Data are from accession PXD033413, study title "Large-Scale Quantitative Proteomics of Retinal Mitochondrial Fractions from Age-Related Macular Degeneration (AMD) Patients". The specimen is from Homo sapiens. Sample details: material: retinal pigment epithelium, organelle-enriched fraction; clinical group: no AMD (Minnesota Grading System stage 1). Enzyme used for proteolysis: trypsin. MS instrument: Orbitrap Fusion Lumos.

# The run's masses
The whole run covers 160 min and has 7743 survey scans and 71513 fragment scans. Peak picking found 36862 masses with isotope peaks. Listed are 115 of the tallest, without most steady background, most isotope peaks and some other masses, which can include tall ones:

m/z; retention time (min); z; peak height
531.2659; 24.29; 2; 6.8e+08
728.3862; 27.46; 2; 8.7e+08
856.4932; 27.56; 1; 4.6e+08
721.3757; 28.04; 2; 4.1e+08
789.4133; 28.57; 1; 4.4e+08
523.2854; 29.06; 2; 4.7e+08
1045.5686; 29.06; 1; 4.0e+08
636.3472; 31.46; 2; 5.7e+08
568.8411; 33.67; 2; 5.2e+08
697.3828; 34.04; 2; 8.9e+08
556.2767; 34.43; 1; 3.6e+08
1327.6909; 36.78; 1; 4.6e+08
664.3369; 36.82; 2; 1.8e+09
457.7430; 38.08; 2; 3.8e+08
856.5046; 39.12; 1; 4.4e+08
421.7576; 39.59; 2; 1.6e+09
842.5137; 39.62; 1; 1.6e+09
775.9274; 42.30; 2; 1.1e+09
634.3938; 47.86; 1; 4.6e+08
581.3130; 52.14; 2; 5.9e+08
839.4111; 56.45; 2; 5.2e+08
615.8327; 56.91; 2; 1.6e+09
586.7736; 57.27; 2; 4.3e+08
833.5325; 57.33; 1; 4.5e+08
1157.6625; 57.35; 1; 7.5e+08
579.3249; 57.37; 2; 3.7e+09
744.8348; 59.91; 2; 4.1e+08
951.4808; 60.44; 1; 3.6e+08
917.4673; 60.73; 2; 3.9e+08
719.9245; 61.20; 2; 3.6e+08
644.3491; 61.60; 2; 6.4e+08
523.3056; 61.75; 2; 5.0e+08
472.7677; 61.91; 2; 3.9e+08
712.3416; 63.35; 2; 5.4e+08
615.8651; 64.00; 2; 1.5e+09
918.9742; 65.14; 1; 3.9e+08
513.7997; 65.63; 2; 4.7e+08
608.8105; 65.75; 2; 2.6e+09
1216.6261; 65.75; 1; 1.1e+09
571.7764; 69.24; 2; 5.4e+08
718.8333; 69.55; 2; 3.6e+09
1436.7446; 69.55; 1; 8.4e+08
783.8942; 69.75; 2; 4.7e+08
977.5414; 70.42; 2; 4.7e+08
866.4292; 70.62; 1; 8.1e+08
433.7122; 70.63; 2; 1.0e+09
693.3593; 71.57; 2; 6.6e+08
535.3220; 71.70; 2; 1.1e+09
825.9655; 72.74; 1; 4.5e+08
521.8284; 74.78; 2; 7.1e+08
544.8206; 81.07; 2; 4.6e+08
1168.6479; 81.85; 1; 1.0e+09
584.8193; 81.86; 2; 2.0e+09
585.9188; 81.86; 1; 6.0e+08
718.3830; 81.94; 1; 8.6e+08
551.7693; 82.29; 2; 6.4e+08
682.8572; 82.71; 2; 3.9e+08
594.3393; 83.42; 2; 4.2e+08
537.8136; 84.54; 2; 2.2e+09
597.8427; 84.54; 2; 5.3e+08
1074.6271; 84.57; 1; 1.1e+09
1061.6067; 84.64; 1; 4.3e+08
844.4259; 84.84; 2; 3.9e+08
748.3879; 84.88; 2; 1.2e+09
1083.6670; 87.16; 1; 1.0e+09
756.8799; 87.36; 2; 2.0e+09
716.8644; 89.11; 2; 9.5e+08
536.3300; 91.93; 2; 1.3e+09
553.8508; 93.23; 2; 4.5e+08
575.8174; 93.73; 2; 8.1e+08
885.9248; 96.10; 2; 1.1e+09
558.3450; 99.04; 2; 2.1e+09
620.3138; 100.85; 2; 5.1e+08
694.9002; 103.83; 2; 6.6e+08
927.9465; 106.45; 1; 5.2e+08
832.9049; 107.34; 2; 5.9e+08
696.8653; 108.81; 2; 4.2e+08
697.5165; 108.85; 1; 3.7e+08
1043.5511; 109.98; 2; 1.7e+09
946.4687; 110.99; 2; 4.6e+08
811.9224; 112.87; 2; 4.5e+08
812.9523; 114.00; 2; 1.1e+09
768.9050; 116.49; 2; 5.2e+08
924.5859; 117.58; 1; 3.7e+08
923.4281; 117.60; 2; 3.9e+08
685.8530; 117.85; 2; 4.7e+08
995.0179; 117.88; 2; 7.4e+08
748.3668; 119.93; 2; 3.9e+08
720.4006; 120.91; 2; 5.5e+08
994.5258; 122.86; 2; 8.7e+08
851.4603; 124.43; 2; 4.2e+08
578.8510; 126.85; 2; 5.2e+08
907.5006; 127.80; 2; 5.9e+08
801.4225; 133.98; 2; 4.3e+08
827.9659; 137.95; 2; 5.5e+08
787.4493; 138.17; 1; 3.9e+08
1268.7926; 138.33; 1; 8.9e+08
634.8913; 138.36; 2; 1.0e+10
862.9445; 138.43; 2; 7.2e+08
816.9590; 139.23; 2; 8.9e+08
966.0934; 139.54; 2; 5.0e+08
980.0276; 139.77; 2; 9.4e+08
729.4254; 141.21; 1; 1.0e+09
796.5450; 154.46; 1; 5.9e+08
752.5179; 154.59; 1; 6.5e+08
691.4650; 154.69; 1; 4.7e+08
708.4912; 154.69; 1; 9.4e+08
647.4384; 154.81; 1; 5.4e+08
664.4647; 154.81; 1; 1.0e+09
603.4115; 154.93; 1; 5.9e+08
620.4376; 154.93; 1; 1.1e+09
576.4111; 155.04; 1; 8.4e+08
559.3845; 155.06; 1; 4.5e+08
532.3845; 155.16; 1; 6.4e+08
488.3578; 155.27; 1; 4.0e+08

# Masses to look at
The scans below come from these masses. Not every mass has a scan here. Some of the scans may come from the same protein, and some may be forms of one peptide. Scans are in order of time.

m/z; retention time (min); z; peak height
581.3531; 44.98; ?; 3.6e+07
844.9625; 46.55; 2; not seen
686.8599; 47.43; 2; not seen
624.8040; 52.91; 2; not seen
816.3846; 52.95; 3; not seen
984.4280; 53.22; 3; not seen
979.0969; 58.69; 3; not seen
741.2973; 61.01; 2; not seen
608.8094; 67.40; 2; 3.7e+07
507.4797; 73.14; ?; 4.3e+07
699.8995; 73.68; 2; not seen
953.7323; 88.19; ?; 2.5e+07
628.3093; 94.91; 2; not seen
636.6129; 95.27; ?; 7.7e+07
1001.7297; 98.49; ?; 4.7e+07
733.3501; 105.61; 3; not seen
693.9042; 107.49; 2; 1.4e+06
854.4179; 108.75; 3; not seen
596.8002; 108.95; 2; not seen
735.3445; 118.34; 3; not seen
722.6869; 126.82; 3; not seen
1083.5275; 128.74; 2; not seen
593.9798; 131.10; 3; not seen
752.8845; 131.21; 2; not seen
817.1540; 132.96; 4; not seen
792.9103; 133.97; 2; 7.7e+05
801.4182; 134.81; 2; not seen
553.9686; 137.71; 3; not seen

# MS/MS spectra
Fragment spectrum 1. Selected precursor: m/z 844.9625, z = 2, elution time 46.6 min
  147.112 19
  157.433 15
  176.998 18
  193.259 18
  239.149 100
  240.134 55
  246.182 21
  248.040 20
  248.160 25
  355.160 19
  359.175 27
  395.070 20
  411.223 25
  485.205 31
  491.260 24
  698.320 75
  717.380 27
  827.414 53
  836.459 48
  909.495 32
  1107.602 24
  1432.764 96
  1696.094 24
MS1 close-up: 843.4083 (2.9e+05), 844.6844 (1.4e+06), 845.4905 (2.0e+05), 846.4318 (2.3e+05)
Candidates, best first:
* QKPEVDQQIVIYTK 90%
Protein: Tetraspanin-5 (TSPAN5, P62079)
Fragment annotation: y1 147.112, y2 248.160, y3 411.223, y9 1107.602, y12 1432.764, b2-H2O 239.149, b2-NH3 240.134

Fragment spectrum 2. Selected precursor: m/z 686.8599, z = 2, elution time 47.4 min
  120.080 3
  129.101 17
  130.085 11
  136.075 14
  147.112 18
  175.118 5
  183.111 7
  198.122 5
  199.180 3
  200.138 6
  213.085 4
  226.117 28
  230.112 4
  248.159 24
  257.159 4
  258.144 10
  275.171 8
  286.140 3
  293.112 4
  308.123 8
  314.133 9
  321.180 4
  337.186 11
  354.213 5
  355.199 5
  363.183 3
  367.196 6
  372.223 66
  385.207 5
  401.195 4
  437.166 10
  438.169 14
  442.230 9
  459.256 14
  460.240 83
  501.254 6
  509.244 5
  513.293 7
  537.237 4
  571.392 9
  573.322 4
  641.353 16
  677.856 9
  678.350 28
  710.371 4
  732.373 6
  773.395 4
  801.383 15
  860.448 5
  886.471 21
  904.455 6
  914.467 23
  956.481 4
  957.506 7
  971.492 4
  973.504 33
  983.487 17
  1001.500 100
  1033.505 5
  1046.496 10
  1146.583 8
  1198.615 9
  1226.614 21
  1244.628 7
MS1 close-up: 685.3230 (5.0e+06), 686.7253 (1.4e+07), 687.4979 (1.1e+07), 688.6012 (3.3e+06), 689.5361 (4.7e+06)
Candidates, best first:
* RGIWQC(cam)LSPQK 99%
Protein: RPE-retinal G protein-coupled receptor (RGR, P47804)
Fragment annotation: y1 147.112, y2 275.171, y3 372.223, y4 459.256, y6 732.373, b4 513.293, b5 641.353, b5++ 321.180, b6 801.383, b6++ 401.195, b7 914.467, b8 1001.500, b8++ 501.254, b10 1226.614, y1-H2O 129.101, y1-NH3 130.085, y2-H2O 257.159, y2-NH3 258.144, y3-H2O 354.213, y3-NH3 355.199, y4-NH3 442.230, y10-H2O 1198.615, b8-H2O 983.487, a7 886.471, a8 973.504, parent-H2O++ 677.856, parent-NH3++ 678.350, internal-PQ-CO 198.122, internal-PQ 226.117

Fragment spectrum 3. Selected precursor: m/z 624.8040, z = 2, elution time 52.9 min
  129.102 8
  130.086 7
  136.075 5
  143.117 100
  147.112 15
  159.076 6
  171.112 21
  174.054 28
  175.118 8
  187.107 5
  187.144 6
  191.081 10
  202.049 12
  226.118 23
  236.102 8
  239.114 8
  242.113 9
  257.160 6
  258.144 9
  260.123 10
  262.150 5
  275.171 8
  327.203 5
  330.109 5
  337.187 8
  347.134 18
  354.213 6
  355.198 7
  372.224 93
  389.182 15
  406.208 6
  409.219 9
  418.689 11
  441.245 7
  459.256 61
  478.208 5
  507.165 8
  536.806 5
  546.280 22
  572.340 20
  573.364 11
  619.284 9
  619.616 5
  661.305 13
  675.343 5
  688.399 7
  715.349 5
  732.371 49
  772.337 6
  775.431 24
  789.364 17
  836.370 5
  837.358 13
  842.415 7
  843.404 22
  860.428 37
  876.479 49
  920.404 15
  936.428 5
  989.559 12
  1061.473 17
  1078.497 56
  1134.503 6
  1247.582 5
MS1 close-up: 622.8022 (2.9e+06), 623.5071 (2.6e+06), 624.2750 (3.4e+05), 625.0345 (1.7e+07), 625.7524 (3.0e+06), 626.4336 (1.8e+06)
Compared with scan 2, this peptide measures about 124.11 Da lighter. The peaks in common include scan 2's y1, y2, y3, y4 and y6. Moved by the same mass: that scan's b4 to 389.182 (b3 here).
Candidates, best first:
* GIW(diox)QC(cam)LSPQK 90%
Protein: RPE-retinal G protein-coupled receptor (RGR, P47804)
Fragment annotation: y1 147.112, y2 275.171, y3 372.224, y4 459.256, y5 572.340, y6 732.371, y7 860.428, y8 1078.497, b2 171.112, b3 389.182, y1-H2O 129.102, y1-NH3 130.086, y2-H2O 257.160, y2-NH3 258.144, y3-H2O 354.213, y3-NH3 355.198, y4-H2O 441.245, y6-NH3 715.349, y7-H2O 842.415, y7-NH3 843.404, y8-NH3 1061.473, b6-H2O 772.337, a2 143.117, internal-PQ 226.118, internal-W(diox)Q 347.134, internal-W(diox)QC(cam) 507.165

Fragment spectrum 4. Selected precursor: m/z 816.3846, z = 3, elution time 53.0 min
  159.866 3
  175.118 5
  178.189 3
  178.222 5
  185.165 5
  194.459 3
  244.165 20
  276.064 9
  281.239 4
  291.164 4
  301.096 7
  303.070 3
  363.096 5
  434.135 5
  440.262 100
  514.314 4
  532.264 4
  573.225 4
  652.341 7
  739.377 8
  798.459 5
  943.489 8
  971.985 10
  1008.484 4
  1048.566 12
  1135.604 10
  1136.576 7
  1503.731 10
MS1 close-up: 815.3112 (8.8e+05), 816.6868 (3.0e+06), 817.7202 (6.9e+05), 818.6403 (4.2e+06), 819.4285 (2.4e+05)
Candidates, best first:
* ASC(cam)DAGPMVASHQSPLVSPDPPAR 90%
Protein: Plexin-B1 (PLXNB1, O43157)
Fragment annotation: y1 175.118, y4 440.262, y6 652.341, y7 739.377, y10 1048.566, y11 1135.604, y18++ 943.489, y19++ 971.985, b4 434.135, b3-H2O 301.096, internal-C(cam)D 276.064, internal-SC(cam)D 363.096

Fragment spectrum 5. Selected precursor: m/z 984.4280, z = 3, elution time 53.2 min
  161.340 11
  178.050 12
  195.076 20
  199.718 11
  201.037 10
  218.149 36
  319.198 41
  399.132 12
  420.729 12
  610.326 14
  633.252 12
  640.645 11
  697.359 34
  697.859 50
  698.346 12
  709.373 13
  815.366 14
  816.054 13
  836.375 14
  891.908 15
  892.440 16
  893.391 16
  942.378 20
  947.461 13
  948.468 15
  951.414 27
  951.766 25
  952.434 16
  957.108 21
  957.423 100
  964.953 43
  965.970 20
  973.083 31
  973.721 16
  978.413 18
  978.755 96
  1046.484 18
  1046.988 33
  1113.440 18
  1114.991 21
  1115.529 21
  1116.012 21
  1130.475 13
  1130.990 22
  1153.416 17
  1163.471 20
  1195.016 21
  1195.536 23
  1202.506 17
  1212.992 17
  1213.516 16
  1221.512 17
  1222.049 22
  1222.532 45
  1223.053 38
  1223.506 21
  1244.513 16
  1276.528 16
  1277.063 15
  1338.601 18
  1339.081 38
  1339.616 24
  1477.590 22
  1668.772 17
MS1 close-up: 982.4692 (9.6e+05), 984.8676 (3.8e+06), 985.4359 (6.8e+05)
Candidates, best first:
* QM(ox)GTEC(cam)HYFIC(cam)DVGNREEVYQTAK 90%
Protein: Short-chain dehydrogenase/reductase 3 (DHRS3, O75911)
Fragment annotation: y2 218.149, y3 319.198, y5 610.326, y12++ 697.359, y14 1668.772, y16++ 964.953, y17++ 1046.484, y19++ 1195.016, y22++ 1338.601, b9-NH3 1153.416, b10-H2O++ 633.252, b18-NH3++ 1113.440, b20-NH3++ 1244.513, parent-H2O+++ 978.413, parent-NH3+++ 978.755, y12++ iso1 697.859, y17++ iso1 1046.988

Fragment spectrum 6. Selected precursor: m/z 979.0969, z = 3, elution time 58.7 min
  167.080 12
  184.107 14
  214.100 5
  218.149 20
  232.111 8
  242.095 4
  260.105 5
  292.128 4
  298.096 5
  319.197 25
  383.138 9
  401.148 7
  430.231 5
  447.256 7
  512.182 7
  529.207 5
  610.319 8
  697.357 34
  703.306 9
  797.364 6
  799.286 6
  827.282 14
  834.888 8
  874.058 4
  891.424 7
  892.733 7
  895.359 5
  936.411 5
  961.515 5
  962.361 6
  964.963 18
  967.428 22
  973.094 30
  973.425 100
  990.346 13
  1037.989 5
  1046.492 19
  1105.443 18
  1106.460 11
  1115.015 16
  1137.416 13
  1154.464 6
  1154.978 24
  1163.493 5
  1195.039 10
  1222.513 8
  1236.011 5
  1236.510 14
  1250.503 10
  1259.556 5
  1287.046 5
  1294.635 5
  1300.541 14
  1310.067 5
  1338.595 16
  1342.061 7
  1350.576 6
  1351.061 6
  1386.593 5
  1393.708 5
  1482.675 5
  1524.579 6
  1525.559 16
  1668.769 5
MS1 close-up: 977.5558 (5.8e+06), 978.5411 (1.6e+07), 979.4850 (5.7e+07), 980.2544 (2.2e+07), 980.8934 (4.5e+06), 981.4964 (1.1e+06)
Compared with scan 5, this peptide measures about 15.99 Da lighter. Recurring here: scan 5's y3, y5, y12++, y14, y16++, y17++, y19++ and y22++.
Candidates, best first:
* QMGTEC(cam)HYFIC(cam)DVGNREEVYQTAK 99%
Protein: Short-chain dehydrogenase/reductase 3 (DHRS3, O75911)
Fragment annotation: y2 218.149, y3 319.197, y4 447.256, y5 610.319, y11 1294.635, y12 1393.708, y12++ 697.357, y14 1668.769, y14++ 834.888, y15++ 891.424, y16++ 964.963, y17++ 1046.492, y18++ 1115.015, y19++ 1195.039, y20++ 1259.556, y21++ 1310.067, y22++ 1338.595, y22+++ 892.733, y23+++ 936.411, b2 260.105, b19++ 1163.493, y4-NH3 430.231, y17-NH3++ 1037.989, b2-H2O 242.095, b4-NH3 401.148, b5-H2O 529.207, b7-NH3 827.282, b8-NH3 990.346, b9-NH3 1137.416, b10-NH3 1250.503, b12-H2O 1524.579, b12-NH3 1525.559, b18-NH3++ 1105.443, b19-NH3++ 1154.978, b20-H2O++ 1236.011, b20-NH3++ 1236.510, b21-NH3++ 1300.541, b22-H2O++ 1350.576, b22-NH3++ 1351.061, b23-NH3++ 1386.593, a2 232.111, parent-H2O+++ 973.094, parent-NH3+++ 973.425, internal-YQ 292.128, internal-C(cam)H 298.096

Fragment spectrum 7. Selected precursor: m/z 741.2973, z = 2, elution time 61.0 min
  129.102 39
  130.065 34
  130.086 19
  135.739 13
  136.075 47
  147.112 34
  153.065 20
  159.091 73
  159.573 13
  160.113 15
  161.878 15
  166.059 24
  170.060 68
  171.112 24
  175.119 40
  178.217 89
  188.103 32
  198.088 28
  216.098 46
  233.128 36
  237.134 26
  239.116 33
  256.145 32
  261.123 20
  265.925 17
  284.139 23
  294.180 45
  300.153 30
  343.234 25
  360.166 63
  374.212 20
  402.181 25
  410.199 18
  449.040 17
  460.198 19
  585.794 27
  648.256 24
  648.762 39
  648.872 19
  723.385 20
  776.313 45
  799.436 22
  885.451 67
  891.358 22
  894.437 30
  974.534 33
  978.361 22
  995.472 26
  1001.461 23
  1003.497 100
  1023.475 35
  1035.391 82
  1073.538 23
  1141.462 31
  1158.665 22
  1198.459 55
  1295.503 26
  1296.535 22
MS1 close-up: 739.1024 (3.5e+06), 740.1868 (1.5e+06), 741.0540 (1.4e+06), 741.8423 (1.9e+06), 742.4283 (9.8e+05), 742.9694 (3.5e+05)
Candidates, best first:
* WPYGSDGC(cam)QAHGF 99%
Protein: RPE-retinal G protein-coupled receptor (RGR, P47804)
Fragment annotation: y3 360.166, y7 776.313, y9 978.361, y10 1035.391, y11 1198.459, y12 1295.503, y12++ 648.256, b2 284.139, a2 256.145, immonium Y 136.075, immonium W 159.091

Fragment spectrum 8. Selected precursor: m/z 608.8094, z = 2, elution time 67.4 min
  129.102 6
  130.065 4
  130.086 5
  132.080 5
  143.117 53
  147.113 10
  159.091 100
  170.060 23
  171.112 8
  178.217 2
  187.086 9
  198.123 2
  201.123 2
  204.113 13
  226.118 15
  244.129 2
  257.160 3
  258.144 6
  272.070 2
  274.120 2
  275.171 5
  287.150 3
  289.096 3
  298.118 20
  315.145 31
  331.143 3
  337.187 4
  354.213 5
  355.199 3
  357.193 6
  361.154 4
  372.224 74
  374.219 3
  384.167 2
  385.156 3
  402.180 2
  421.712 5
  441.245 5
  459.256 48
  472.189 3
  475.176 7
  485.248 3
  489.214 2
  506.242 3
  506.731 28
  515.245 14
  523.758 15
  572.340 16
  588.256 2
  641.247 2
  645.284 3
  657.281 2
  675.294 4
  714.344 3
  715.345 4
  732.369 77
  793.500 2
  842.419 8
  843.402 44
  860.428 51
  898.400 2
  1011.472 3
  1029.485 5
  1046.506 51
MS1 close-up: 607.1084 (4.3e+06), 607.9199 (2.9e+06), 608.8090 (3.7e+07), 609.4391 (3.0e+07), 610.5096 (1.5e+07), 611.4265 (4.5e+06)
Compared with scan 3, this peptide measures about 31.99 Da lighter. Shared peaks include scan 3's b2, y1, y2, y3, y4, y5, y6 and y7. Shifted by that mass: scan 3's b3 to 357.193, y8 to 1046.506.
Candidates, best first:
* GIWQC(cam)LSPQK 99%
Protein: RPE-retinal G protein-coupled receptor (RGR, P47804)
Fragment annotation: y1 147.113, y2 275.171, y3 372.224, y4 459.256, y5 572.340, y6 732.369, y7 860.428, y8 1046.506, y8++ 523.758, b2 171.112, b3 357.193, b4 485.248, b5 645.284, y1-H2O 129.102, y1-NH3 130.086, y2-H2O 257.160, y2-NH3 258.144, y3-H2O 354.213, y3-NH3 355.199, y4-H2O 441.245, y6-NH3 715.345, y7-H2O 842.419, y7-NH3 843.402, y7-H2O++ 421.712, y8-NH3 1029.485, y8-NH3++ 515.245, a2 143.117, internal-PQ-CO 198.123, internal-LS 201.123, internal-PQ 226.118, internal-C(cam)L 274.120, internal-WQ-CO 287.150, internal-QC(cam) 289.096, internal-WQ 315.145, internal-C(cam)LS 361.154, internal-QC(cam)L 402.180, internal-WQC(cam) 475.176, internal-QC(cam)LS 489.214, internal-IWQC(cam) 588.256, immonium W 159.091

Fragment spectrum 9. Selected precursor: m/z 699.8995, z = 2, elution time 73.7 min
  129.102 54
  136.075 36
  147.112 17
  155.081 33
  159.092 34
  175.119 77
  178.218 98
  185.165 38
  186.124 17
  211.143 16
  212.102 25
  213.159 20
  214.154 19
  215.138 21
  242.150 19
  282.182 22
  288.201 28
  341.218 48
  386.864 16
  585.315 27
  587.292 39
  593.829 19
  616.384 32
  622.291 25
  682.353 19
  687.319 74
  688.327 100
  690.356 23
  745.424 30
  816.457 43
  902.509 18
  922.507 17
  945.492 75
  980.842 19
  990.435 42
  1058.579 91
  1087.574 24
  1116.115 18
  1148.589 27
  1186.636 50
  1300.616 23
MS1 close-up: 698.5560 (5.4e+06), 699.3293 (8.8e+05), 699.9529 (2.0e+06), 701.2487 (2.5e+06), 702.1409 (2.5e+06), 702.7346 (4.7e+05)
Candidates, best first:
* VLQIEAEKAELR 99%
Protein: NADH dehydrogenase [ubiquinone] 1 beta subcomplex subunit 5, mitochondrial (NDUFB5, O43674)
Fragment annotation: y1 175.119, y2 288.201, y5 616.384, y6 745.424, y7 816.457, y8 945.492, y9 1058.579, y10 1186.636, y10++ 593.829, b2 213.159, b3 341.218, y10-NH3++ 585.315, a2 185.165

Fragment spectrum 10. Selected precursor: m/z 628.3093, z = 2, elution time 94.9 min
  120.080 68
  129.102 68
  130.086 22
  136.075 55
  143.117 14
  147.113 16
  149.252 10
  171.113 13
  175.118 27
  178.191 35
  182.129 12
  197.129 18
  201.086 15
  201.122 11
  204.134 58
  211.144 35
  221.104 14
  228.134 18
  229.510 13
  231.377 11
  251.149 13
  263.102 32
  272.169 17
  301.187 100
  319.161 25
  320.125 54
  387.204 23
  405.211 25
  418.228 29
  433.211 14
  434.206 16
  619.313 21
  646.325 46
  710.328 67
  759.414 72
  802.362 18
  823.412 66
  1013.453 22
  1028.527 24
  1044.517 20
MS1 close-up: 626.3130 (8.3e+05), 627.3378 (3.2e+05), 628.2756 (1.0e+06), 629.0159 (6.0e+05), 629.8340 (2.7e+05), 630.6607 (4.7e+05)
Candidates, best first:
* FDGILGM(ox)AYPR 99%
Protein: Cathepsin D (CTSD, P07339)
Fragment annotation: y1 175.118, y2 272.169, y6 710.328, y7 823.412, b2 263.102, b3 320.125, b4 433.211, y6-CH4SO 646.325, y7-CH4SO 759.414, a4 405.211, parent-H2O++ 619.313, immonium F 120.080, immonium Y 136.075

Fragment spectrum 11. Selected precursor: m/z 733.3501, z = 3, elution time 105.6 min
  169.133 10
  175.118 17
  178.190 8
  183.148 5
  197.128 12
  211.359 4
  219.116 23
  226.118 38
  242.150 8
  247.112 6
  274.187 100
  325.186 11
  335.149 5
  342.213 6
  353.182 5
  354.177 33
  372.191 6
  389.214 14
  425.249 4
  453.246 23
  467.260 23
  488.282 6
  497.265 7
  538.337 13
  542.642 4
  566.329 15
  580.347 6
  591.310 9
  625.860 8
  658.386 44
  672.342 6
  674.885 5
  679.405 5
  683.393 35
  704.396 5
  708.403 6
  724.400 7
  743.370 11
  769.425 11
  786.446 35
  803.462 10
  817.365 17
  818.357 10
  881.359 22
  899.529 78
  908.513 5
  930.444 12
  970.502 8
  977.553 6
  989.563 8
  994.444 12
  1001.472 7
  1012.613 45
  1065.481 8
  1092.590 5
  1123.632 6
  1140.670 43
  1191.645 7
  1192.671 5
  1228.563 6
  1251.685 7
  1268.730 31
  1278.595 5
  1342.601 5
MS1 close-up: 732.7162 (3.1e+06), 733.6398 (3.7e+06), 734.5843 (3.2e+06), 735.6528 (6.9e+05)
Candidates, best first:
* M(ox)VPTINAINYALGNEM(ox)VC(cam)R 90%
Protein: RPE-retinal G protein-coupled receptor (RGR, P47804)
Fragment annotation: y1 175.118, y2 335.149, y7 881.359, y8 994.444, y9 1065.481, y10 1228.563, y11 1342.601, b2 247.112, b6 672.342, b7 743.370, b9 970.502, y7-CH4SO 817.365, y8-CH4SO 930.444, y11-CH4SO 1278.595, a2 219.116
Another precursor seems to contribute: VPQQILQGLVDVR, charge 2, m/z 732.93; its peaks: b2 197.128, y2 274.187, b3 325.186, y3 389.214, b4 453.246, y4 488.282, b5 566.329, y6 658.386, y7 786.446, y8 899.529, y9 1012.613, y10 1140.670, y11 1268.730

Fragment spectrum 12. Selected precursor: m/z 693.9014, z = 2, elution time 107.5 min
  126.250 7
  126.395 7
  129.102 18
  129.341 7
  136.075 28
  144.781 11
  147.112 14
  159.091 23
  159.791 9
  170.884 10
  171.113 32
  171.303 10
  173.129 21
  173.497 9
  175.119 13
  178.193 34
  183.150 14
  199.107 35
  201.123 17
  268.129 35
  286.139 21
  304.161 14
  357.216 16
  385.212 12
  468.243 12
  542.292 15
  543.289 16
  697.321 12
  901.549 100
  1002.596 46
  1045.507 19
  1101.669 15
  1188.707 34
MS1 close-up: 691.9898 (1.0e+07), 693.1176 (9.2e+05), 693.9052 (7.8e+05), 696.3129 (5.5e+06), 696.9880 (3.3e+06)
Candidates, best first:
* PTSVTPGLFQVLK 90%
Protein: Solute carrier family 25 member 33 (SLC25A33, Q9BSK2)
Fragment annotation: y1 147.112, y8 901.549, y9 1002.596, y10 1101.669, y11 1188.707, b2 199.107, b3 286.139, b4 385.212, y1-H2O 129.102, b3-H2O 268.129, b5-H2O 468.243, a2 171.113, internal-VT-CO 173.129, internal-VT 201.123, internal-PGLFQ 543.289

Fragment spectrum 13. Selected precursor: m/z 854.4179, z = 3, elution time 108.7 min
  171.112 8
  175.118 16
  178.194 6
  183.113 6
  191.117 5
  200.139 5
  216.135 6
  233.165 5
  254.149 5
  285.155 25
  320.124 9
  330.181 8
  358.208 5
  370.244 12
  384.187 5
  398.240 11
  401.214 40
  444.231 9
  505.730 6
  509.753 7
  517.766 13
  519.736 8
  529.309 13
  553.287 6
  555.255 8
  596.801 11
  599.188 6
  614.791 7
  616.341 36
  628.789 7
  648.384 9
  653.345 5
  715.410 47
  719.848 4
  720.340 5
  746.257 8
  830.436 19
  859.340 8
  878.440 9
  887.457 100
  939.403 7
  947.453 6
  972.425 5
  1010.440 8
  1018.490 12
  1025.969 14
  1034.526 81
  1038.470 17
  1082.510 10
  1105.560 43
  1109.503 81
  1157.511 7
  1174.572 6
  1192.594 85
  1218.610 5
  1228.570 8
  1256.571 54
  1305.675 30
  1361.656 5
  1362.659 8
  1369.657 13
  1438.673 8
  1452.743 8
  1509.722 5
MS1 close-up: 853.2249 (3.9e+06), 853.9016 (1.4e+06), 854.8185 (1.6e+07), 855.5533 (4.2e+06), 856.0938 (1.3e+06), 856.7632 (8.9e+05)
Candidates, best first:
* VANILHDDC(cam)AFLSAFGDVSKPER 99%
Protein: Endoplasmic reticulum resident protein 44 (ERP44, Q9BS26)
Fragment annotation: y1 175.118, y3 401.214, y4 529.309, y5 616.341, y6 715.410, y6++ 358.208, y7 830.436, y8 887.457, y8++ 444.231, y9 1034.526, y9++ 517.766, y10 1105.560, y10++ 553.287, y11 1192.594, y11++ 596.801, y12 1305.675, y12++ 653.345, y13 1452.743, y18++ 1025.969, y19++ 1082.510, b2 171.112, b3 285.155, b4 398.240, b6 648.384, b8 878.440, b9 1038.470, b9++ 519.736, b10 1109.503, b10++ 555.255, b11 1256.571, b11++ 628.789, b12 1369.657, y3-NH3 384.187, b13-H2O 1438.673, b13-H2O++ 719.848, b13-NH3++ 720.340, b14-H2O 1509.722, a4 370.244, a11 1228.570, internal-SK 216.135, internal-FGD 320.124

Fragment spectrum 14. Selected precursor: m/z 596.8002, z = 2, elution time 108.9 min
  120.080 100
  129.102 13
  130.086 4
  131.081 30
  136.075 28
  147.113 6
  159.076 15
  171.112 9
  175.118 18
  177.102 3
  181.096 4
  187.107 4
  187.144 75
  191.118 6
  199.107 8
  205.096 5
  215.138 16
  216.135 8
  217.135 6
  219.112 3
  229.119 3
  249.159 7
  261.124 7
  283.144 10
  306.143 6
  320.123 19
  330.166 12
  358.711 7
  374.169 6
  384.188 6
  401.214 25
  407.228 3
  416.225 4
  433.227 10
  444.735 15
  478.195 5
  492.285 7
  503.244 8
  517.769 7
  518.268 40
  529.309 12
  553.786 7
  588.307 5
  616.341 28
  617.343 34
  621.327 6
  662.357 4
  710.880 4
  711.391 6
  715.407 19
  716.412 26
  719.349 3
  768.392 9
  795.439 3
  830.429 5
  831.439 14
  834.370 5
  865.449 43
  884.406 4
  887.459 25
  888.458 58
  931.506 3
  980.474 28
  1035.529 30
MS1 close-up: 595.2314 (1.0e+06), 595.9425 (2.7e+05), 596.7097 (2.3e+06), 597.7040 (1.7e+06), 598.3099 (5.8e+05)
Compared with scan 13, this peptide measures about 1368.65 Da lighter. Recurring here: scan 13's y1, y3, y4, y5, y6, y7, y8 and y9++.
Candidates, best first:
* SAFGDVSKPER 99%
Protein: Endoplasmic reticulum resident protein 44 (ERP44, Q9BS26)
Fragment annotation: y1 175.118, y3 401.214, y4 529.309, y5 616.341, y6 715.407, y7 830.429, y8 887.459, y9++ 517.769, b2 159.076, b3 306.143, b5 478.195, y3-NH3 384.188, a2 131.081, internal-FGD 320.123, immonium F 120.080

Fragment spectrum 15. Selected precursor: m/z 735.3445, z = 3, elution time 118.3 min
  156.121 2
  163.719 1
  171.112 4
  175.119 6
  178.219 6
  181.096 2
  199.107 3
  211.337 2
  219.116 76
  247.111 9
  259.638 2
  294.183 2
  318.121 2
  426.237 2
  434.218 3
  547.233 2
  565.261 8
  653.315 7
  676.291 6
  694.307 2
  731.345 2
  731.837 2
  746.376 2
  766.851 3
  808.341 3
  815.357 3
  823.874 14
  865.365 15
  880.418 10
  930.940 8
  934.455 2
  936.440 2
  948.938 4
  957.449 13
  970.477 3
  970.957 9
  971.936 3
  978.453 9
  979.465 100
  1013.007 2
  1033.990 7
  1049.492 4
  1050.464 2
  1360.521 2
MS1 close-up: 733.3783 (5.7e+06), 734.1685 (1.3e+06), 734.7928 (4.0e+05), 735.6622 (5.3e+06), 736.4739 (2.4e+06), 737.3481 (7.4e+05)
Candidates, best first: no reliable match

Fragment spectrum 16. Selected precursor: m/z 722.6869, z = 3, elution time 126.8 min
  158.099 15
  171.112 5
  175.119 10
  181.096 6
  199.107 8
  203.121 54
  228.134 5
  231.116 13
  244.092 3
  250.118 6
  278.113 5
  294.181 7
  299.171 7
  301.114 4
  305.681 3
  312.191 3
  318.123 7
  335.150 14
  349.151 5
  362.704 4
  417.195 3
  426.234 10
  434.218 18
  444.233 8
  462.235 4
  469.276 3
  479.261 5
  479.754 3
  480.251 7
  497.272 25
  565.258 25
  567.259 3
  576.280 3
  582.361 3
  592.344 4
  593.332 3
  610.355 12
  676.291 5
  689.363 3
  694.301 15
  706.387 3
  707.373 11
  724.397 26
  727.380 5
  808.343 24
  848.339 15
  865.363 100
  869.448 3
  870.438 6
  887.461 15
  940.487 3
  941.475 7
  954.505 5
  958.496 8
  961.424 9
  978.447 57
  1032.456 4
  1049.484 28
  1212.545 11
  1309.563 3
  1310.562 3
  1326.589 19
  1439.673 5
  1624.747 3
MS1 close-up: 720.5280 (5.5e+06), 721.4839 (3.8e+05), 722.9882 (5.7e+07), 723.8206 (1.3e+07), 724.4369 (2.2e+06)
Candidates, best first:
* MVPTINAINYALGNEMVC(cam)R 99%
Protein: RPE-retinal G protein-coupled receptor (RGR, P47804)
Fragment annotation: y1 175.119, y2 335.150, y3 434.218, y4 565.258, y5 694.301, y6 808.343, y7 865.363, y8 978.447, y9 1049.484, y10 1212.545, y11 1326.589, y12 1439.673, y14 1624.747, b2 231.116, b7 727.380, b9 954.505, y2-NH3 318.123, y3-NH3 417.195, y5-H2O 676.291, y7-NH3 848.339, y8-NH3 961.424, y9-NH3 1032.456, y11-NH3 1309.563, a2 203.121, internal-LG 171.112, internal-PT-H2O 181.096, internal-PT 199.107, internal-IN 228.134, internal-NE 244.092, internal-NY-CO 250.118, internal-NY 278.113, internal-PTI-H2O 294.181, internal-INA 299.171, internal-GNE 301.114, internal-PTI 312.191, internal-NYA 349.151, internal-PTIN 426.234, internal-AINY 462.235, internal-PTINA 497.272, internal-PTINAI 610.355, y11-NH3 iso1 1310.562

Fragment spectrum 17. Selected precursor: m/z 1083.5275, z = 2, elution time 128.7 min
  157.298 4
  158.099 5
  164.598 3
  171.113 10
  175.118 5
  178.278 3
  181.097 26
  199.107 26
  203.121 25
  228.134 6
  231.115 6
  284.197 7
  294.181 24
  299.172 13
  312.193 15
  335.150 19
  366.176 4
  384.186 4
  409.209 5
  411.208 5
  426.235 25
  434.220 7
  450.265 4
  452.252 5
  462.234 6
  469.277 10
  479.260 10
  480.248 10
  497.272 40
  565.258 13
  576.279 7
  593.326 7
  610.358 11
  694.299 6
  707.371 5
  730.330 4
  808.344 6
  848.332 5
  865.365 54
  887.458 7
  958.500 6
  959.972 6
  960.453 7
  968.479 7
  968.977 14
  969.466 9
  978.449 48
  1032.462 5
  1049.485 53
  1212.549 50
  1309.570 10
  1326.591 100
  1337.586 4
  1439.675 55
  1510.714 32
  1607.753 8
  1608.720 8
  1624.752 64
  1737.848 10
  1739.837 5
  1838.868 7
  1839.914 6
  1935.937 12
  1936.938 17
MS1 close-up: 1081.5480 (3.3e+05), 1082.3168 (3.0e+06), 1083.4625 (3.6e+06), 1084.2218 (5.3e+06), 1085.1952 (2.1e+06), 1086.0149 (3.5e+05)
Same neutral mass as scan 16, at another charge, but 2 min later. Shared peaks include scan 16's y6, y7, y8, y9, y10, y11, y12 and y14.
Candidates, best first:
* MVPTINAINYALGNEMVC(cam)R 99%
Protein: RPE-retinal G protein-coupled receptor (RGR, P47804)
Fragment annotation: y1 175.118, y2 335.150, y3 434.220, y4 565.258, y5 694.299, y6 808.344, y7 865.365, y8 978.449, y9 1049.485, y10 1212.549, y11 1326.591, y12 1439.675, y13 1510.714, y14 1624.752, y15 1737.848, y17 1935.937, y17++ 968.479, b2 231.115, y7-NH3 848.332, y9-NH3 1032.462, y11-NH3 1309.570, b4-H2O 411.208, a2 203.121, internal-LG 171.113, internal-PT-H2O 181.097, internal-PT 199.107, internal-IN 228.134, internal-PTI-H2O 294.181, internal-INA 299.172, internal-PTI 312.193, internal-PTIN 426.235, internal-AINY 462.234, internal-PTINA 497.272, internal-PTINAI 610.358, y17++ iso1 968.977, y17 iso1 1936.938

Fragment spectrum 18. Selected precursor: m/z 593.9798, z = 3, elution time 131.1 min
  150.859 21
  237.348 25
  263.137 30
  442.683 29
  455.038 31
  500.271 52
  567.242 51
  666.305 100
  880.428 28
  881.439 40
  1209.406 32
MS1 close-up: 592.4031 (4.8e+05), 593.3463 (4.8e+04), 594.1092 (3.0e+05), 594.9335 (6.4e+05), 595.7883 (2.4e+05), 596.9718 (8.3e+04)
Candidates, best first:
* FKLPVWETIVC(cam)TMR 60%
* other 40%
Protein: AH receptor-interacting protein (AIP, O00170), if the peptide is right
Fragment annotation: y4 567.242, y5 666.305, y7 880.428

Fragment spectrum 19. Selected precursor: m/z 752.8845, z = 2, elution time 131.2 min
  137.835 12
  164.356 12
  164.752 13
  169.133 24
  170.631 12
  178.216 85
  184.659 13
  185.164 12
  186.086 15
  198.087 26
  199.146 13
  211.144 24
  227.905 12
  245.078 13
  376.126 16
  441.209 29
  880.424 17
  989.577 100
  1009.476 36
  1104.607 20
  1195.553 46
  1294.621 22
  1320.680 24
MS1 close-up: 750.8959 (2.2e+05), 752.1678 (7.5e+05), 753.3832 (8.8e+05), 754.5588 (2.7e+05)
Candidates, best first:
* LPVWETIVC(cam)TMR 90%
Protein: AH receptor-interacting protein (AIP, O00170)
Fragment annotation: y8 1009.476, y9 1195.553, y10 1294.621, b2 211.144

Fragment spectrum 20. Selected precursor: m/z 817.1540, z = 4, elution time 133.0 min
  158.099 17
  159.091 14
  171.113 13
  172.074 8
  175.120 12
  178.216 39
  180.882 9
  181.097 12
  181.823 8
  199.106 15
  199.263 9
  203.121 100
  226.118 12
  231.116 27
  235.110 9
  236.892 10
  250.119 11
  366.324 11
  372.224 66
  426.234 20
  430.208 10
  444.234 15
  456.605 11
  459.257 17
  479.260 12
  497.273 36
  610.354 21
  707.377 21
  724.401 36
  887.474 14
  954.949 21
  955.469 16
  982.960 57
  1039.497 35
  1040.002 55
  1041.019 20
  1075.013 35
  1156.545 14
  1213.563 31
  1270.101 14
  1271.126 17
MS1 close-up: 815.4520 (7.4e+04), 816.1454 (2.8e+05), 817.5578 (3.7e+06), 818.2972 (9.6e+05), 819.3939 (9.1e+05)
Candidates, best first:
* MVPTINAINYALGNEM(ox)VCRGIWQCLSPQK 65%
* MVPTINAINYALGNEMVCRGIW(ox)QCLSPQK 25%
The site of the modification is ambiguous.
Protein: RPE-retinal G protein-coupled receptor (RGR, P47804)
Fragment annotation, taking the likeliest candidate: y3 372.224, y4 459.257, y17++ 982.960, y18++ 1039.497, y19++ 1075.013, y20++ 1156.545, y21++ 1213.563, y22++ 1270.101, b2 231.116, a2 203.121, internal-LG 171.113, internal-PT-H2O 181.097, internal-PT 199.106, internal-PQ 226.118, internal-PTIN 426.234, internal-PTINA 497.273, internal-PTINAI 610.354, immonium W 159.091, y18++ iso1 1040.002

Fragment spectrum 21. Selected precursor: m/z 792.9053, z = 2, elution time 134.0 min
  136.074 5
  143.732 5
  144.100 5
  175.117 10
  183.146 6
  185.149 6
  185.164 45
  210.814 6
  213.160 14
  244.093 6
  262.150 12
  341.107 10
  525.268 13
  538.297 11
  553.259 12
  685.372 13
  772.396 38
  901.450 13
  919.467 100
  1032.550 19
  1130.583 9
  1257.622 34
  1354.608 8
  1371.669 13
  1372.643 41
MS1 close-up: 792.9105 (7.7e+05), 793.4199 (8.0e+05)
Candidates, best first:
* LVDQN(-nh3)IFSFYLSR 50%
* LVDQ(-nh3)NIFSFYLSR 25%
* other 25%
The site of the modification is ambiguous.
Protein: Cathepsin D (CTSD, P07339), if the peptide is right
Fragment annotation, taking the likeliest candidate: y1 175.117, y2 262.150, y4 538.297, y5 685.372, y6 772.396, y7 919.467, y8 1032.550, y10 1257.622, y11 1372.643, b2 213.160, b5 553.259, y7-H2O 901.450, a2 185.164, a5 525.268, internal-DQ 244.093, internal-DQN(-nh3) 341.107, immonium Y 136.074

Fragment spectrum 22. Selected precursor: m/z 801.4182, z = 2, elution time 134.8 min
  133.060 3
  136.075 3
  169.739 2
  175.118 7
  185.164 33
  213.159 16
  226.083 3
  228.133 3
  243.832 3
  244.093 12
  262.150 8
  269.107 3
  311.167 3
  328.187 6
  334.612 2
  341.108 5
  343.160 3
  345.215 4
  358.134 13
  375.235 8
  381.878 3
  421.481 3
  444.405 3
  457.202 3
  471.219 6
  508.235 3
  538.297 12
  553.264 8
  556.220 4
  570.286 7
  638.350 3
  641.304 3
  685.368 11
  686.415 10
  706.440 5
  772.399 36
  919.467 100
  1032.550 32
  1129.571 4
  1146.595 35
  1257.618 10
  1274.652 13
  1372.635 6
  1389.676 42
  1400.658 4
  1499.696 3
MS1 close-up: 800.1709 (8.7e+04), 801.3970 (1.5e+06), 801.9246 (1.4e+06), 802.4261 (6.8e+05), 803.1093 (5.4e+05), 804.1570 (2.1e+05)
Candidates, best first:
* LVDQNIFSFYLSR 99%
Protein: Cathepsin D (CTSD, P07339)
Fragment annotation: y1 175.118, y2 262.150, y3 375.235, y4 538.297, y5 685.368, y6 772.399, y7 919.467, y8 1032.550, y9 1146.595, y10 1274.652, y11 1389.676, b2 213.159, b3 328.187, b5 570.286, y9-NH3 1129.571, y10-NH3 1257.618, b5-NH3 553.264, a2 185.164, internal-NI 228.133, internal-DQ 244.093, internal-VDQ 343.160, internal-DQN 358.134, internal-VDQN 457.202, internal-DQNI 471.219, immonium Y 136.075

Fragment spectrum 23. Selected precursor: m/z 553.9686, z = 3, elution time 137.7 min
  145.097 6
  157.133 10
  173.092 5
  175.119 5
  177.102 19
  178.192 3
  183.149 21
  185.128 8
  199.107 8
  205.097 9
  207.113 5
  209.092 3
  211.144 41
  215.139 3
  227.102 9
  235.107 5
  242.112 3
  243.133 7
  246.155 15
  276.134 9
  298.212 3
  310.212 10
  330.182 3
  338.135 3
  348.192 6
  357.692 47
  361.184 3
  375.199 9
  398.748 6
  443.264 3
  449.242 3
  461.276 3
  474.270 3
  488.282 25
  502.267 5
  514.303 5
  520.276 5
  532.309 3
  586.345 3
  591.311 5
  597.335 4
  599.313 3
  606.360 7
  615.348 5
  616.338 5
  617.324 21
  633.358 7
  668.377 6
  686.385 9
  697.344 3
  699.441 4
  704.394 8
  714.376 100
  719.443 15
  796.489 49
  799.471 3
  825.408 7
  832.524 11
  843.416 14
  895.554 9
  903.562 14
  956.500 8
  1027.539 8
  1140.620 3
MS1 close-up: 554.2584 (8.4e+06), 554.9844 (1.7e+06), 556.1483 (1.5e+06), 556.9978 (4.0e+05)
Candidates, best first:
* ATSFLLALEPELEAR 99%
Protein: Dolichyl-diphosphooligosaccharide--protein glycosyltransferase subunit 1 (RPN1, P04843)
Fragment annotation: y1 175.119, y2 246.155, y3 375.199, y4 488.282, y5 617.324, y6 714.376, y6++ 357.692, y7 843.416, y8 956.500, y9 1027.539, y10 1140.620, b2 173.092, b5 520.276, b6 633.358, b7 704.394, y5-H2O 599.313, y6-NH3 697.344, y7-H2O 825.408, b3-H2O 242.112, b5-H2O 502.267, b6-H2O 615.348, b7-H2O 686.385, b8-H2O 799.471, a2 145.097, internal-LA-CO 157.133, internal-LA 185.128, internal-EP-CO 199.107, internal-SF-CO 207.113, internal-EP-H2O 209.092, internal-LE-CO 215.139, internal-EP 227.102, internal-SF 235.107, internal-LE 243.133, internal-LLA 298.212, internal-SFL-H2O 330.182, internal-SFL 348.192, internal-TSFL 449.242, internal-SFLL 461.276
Another precursor seems to contribute: GFALLNFVVK, charge 2, m/z 554.33; its peaks: b2 205.097, b3 276.134, y5 606.360, y6 719.443, y7 832.524, y8 903.562

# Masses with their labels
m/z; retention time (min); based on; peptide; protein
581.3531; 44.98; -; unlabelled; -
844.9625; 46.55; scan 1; QKPEVDQQIVIYTK; TSPAN5
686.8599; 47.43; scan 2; RGIWQC(cam)LSPQK; RGR
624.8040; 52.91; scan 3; GIW(diox)QC(cam)LSPQK; RGR
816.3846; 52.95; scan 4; ASC(cam)DAGPMVASHQSPLVSPDPPAR; PLXNB1
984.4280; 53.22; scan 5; QM(ox)GTEC(cam)HYFIC(cam)DVGNREEVYQTAK; DHRS3
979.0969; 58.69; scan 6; QMGTEC(cam)HYFIC(cam)DVGNREEVYQTAK; DHRS3
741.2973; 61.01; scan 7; WPYGSDGC(cam)QAHGF; RGR
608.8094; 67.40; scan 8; GIWQC(cam)LSPQK; RGR
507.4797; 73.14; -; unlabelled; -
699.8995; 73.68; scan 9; VLQIEAEKAELR; NDUFB5
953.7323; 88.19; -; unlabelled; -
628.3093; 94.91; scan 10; FDGILGM(ox)AYPR; CTSD
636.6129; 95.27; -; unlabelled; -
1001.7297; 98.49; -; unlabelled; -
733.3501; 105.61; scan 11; M(ox)VPTINAINYALGNEM(ox)VC(cam)R; RGR
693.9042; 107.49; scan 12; PTSVTPGLFQVLK; SLC25A33
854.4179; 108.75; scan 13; VANILHDDC(cam)AFLSAFGDVSKPER; ERP44
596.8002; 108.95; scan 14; SAFGDVSKPER; ERP44
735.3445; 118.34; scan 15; unlabelled; -
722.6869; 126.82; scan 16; MVPTINAINYALGNEMVC(cam)R; RGR
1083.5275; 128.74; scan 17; MVPTINAINYALGNEMVC(cam)R; RGR
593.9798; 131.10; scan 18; FKLPVWETIVC(cam)TMR (uncertain); AIP, if the peptide is right
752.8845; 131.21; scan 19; LPVWETIVC(cam)TMR; AIP
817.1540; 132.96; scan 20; MVPTINAINYALGNEM(ox)VCRGIWQCLSPQK (site uncertain); RGR
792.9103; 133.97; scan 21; LVDQN(-nh3)IFSFYLSR (only a guess); CTSD, if the peptide is right
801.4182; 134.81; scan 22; LVDQNIFSFYLSR; CTSD
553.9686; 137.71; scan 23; ATSFLLALEPELEAR; RPN1

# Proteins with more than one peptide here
- Scans 2, 3, 7, 8, 11, 16, 17 and 20: 5 peptides of RPE-retinal G protein-coupled receptor (RGR, P47804). These scans cover residues 81-93 and 256-284 of its 291 residues.
- Scans 10 and 22: 2 peptides of Cathepsin D (CTSD, P07339). These scans cover residues 195-205 and 223-235 of its 412 residues. Scan 21 may belong here too.
- Scans 13 and 14: 2 peptides of Endoplasmic reticulum resident protein 44 (ERP44, Q9BS26). These scans cover residues 181-203 of its 406 residues.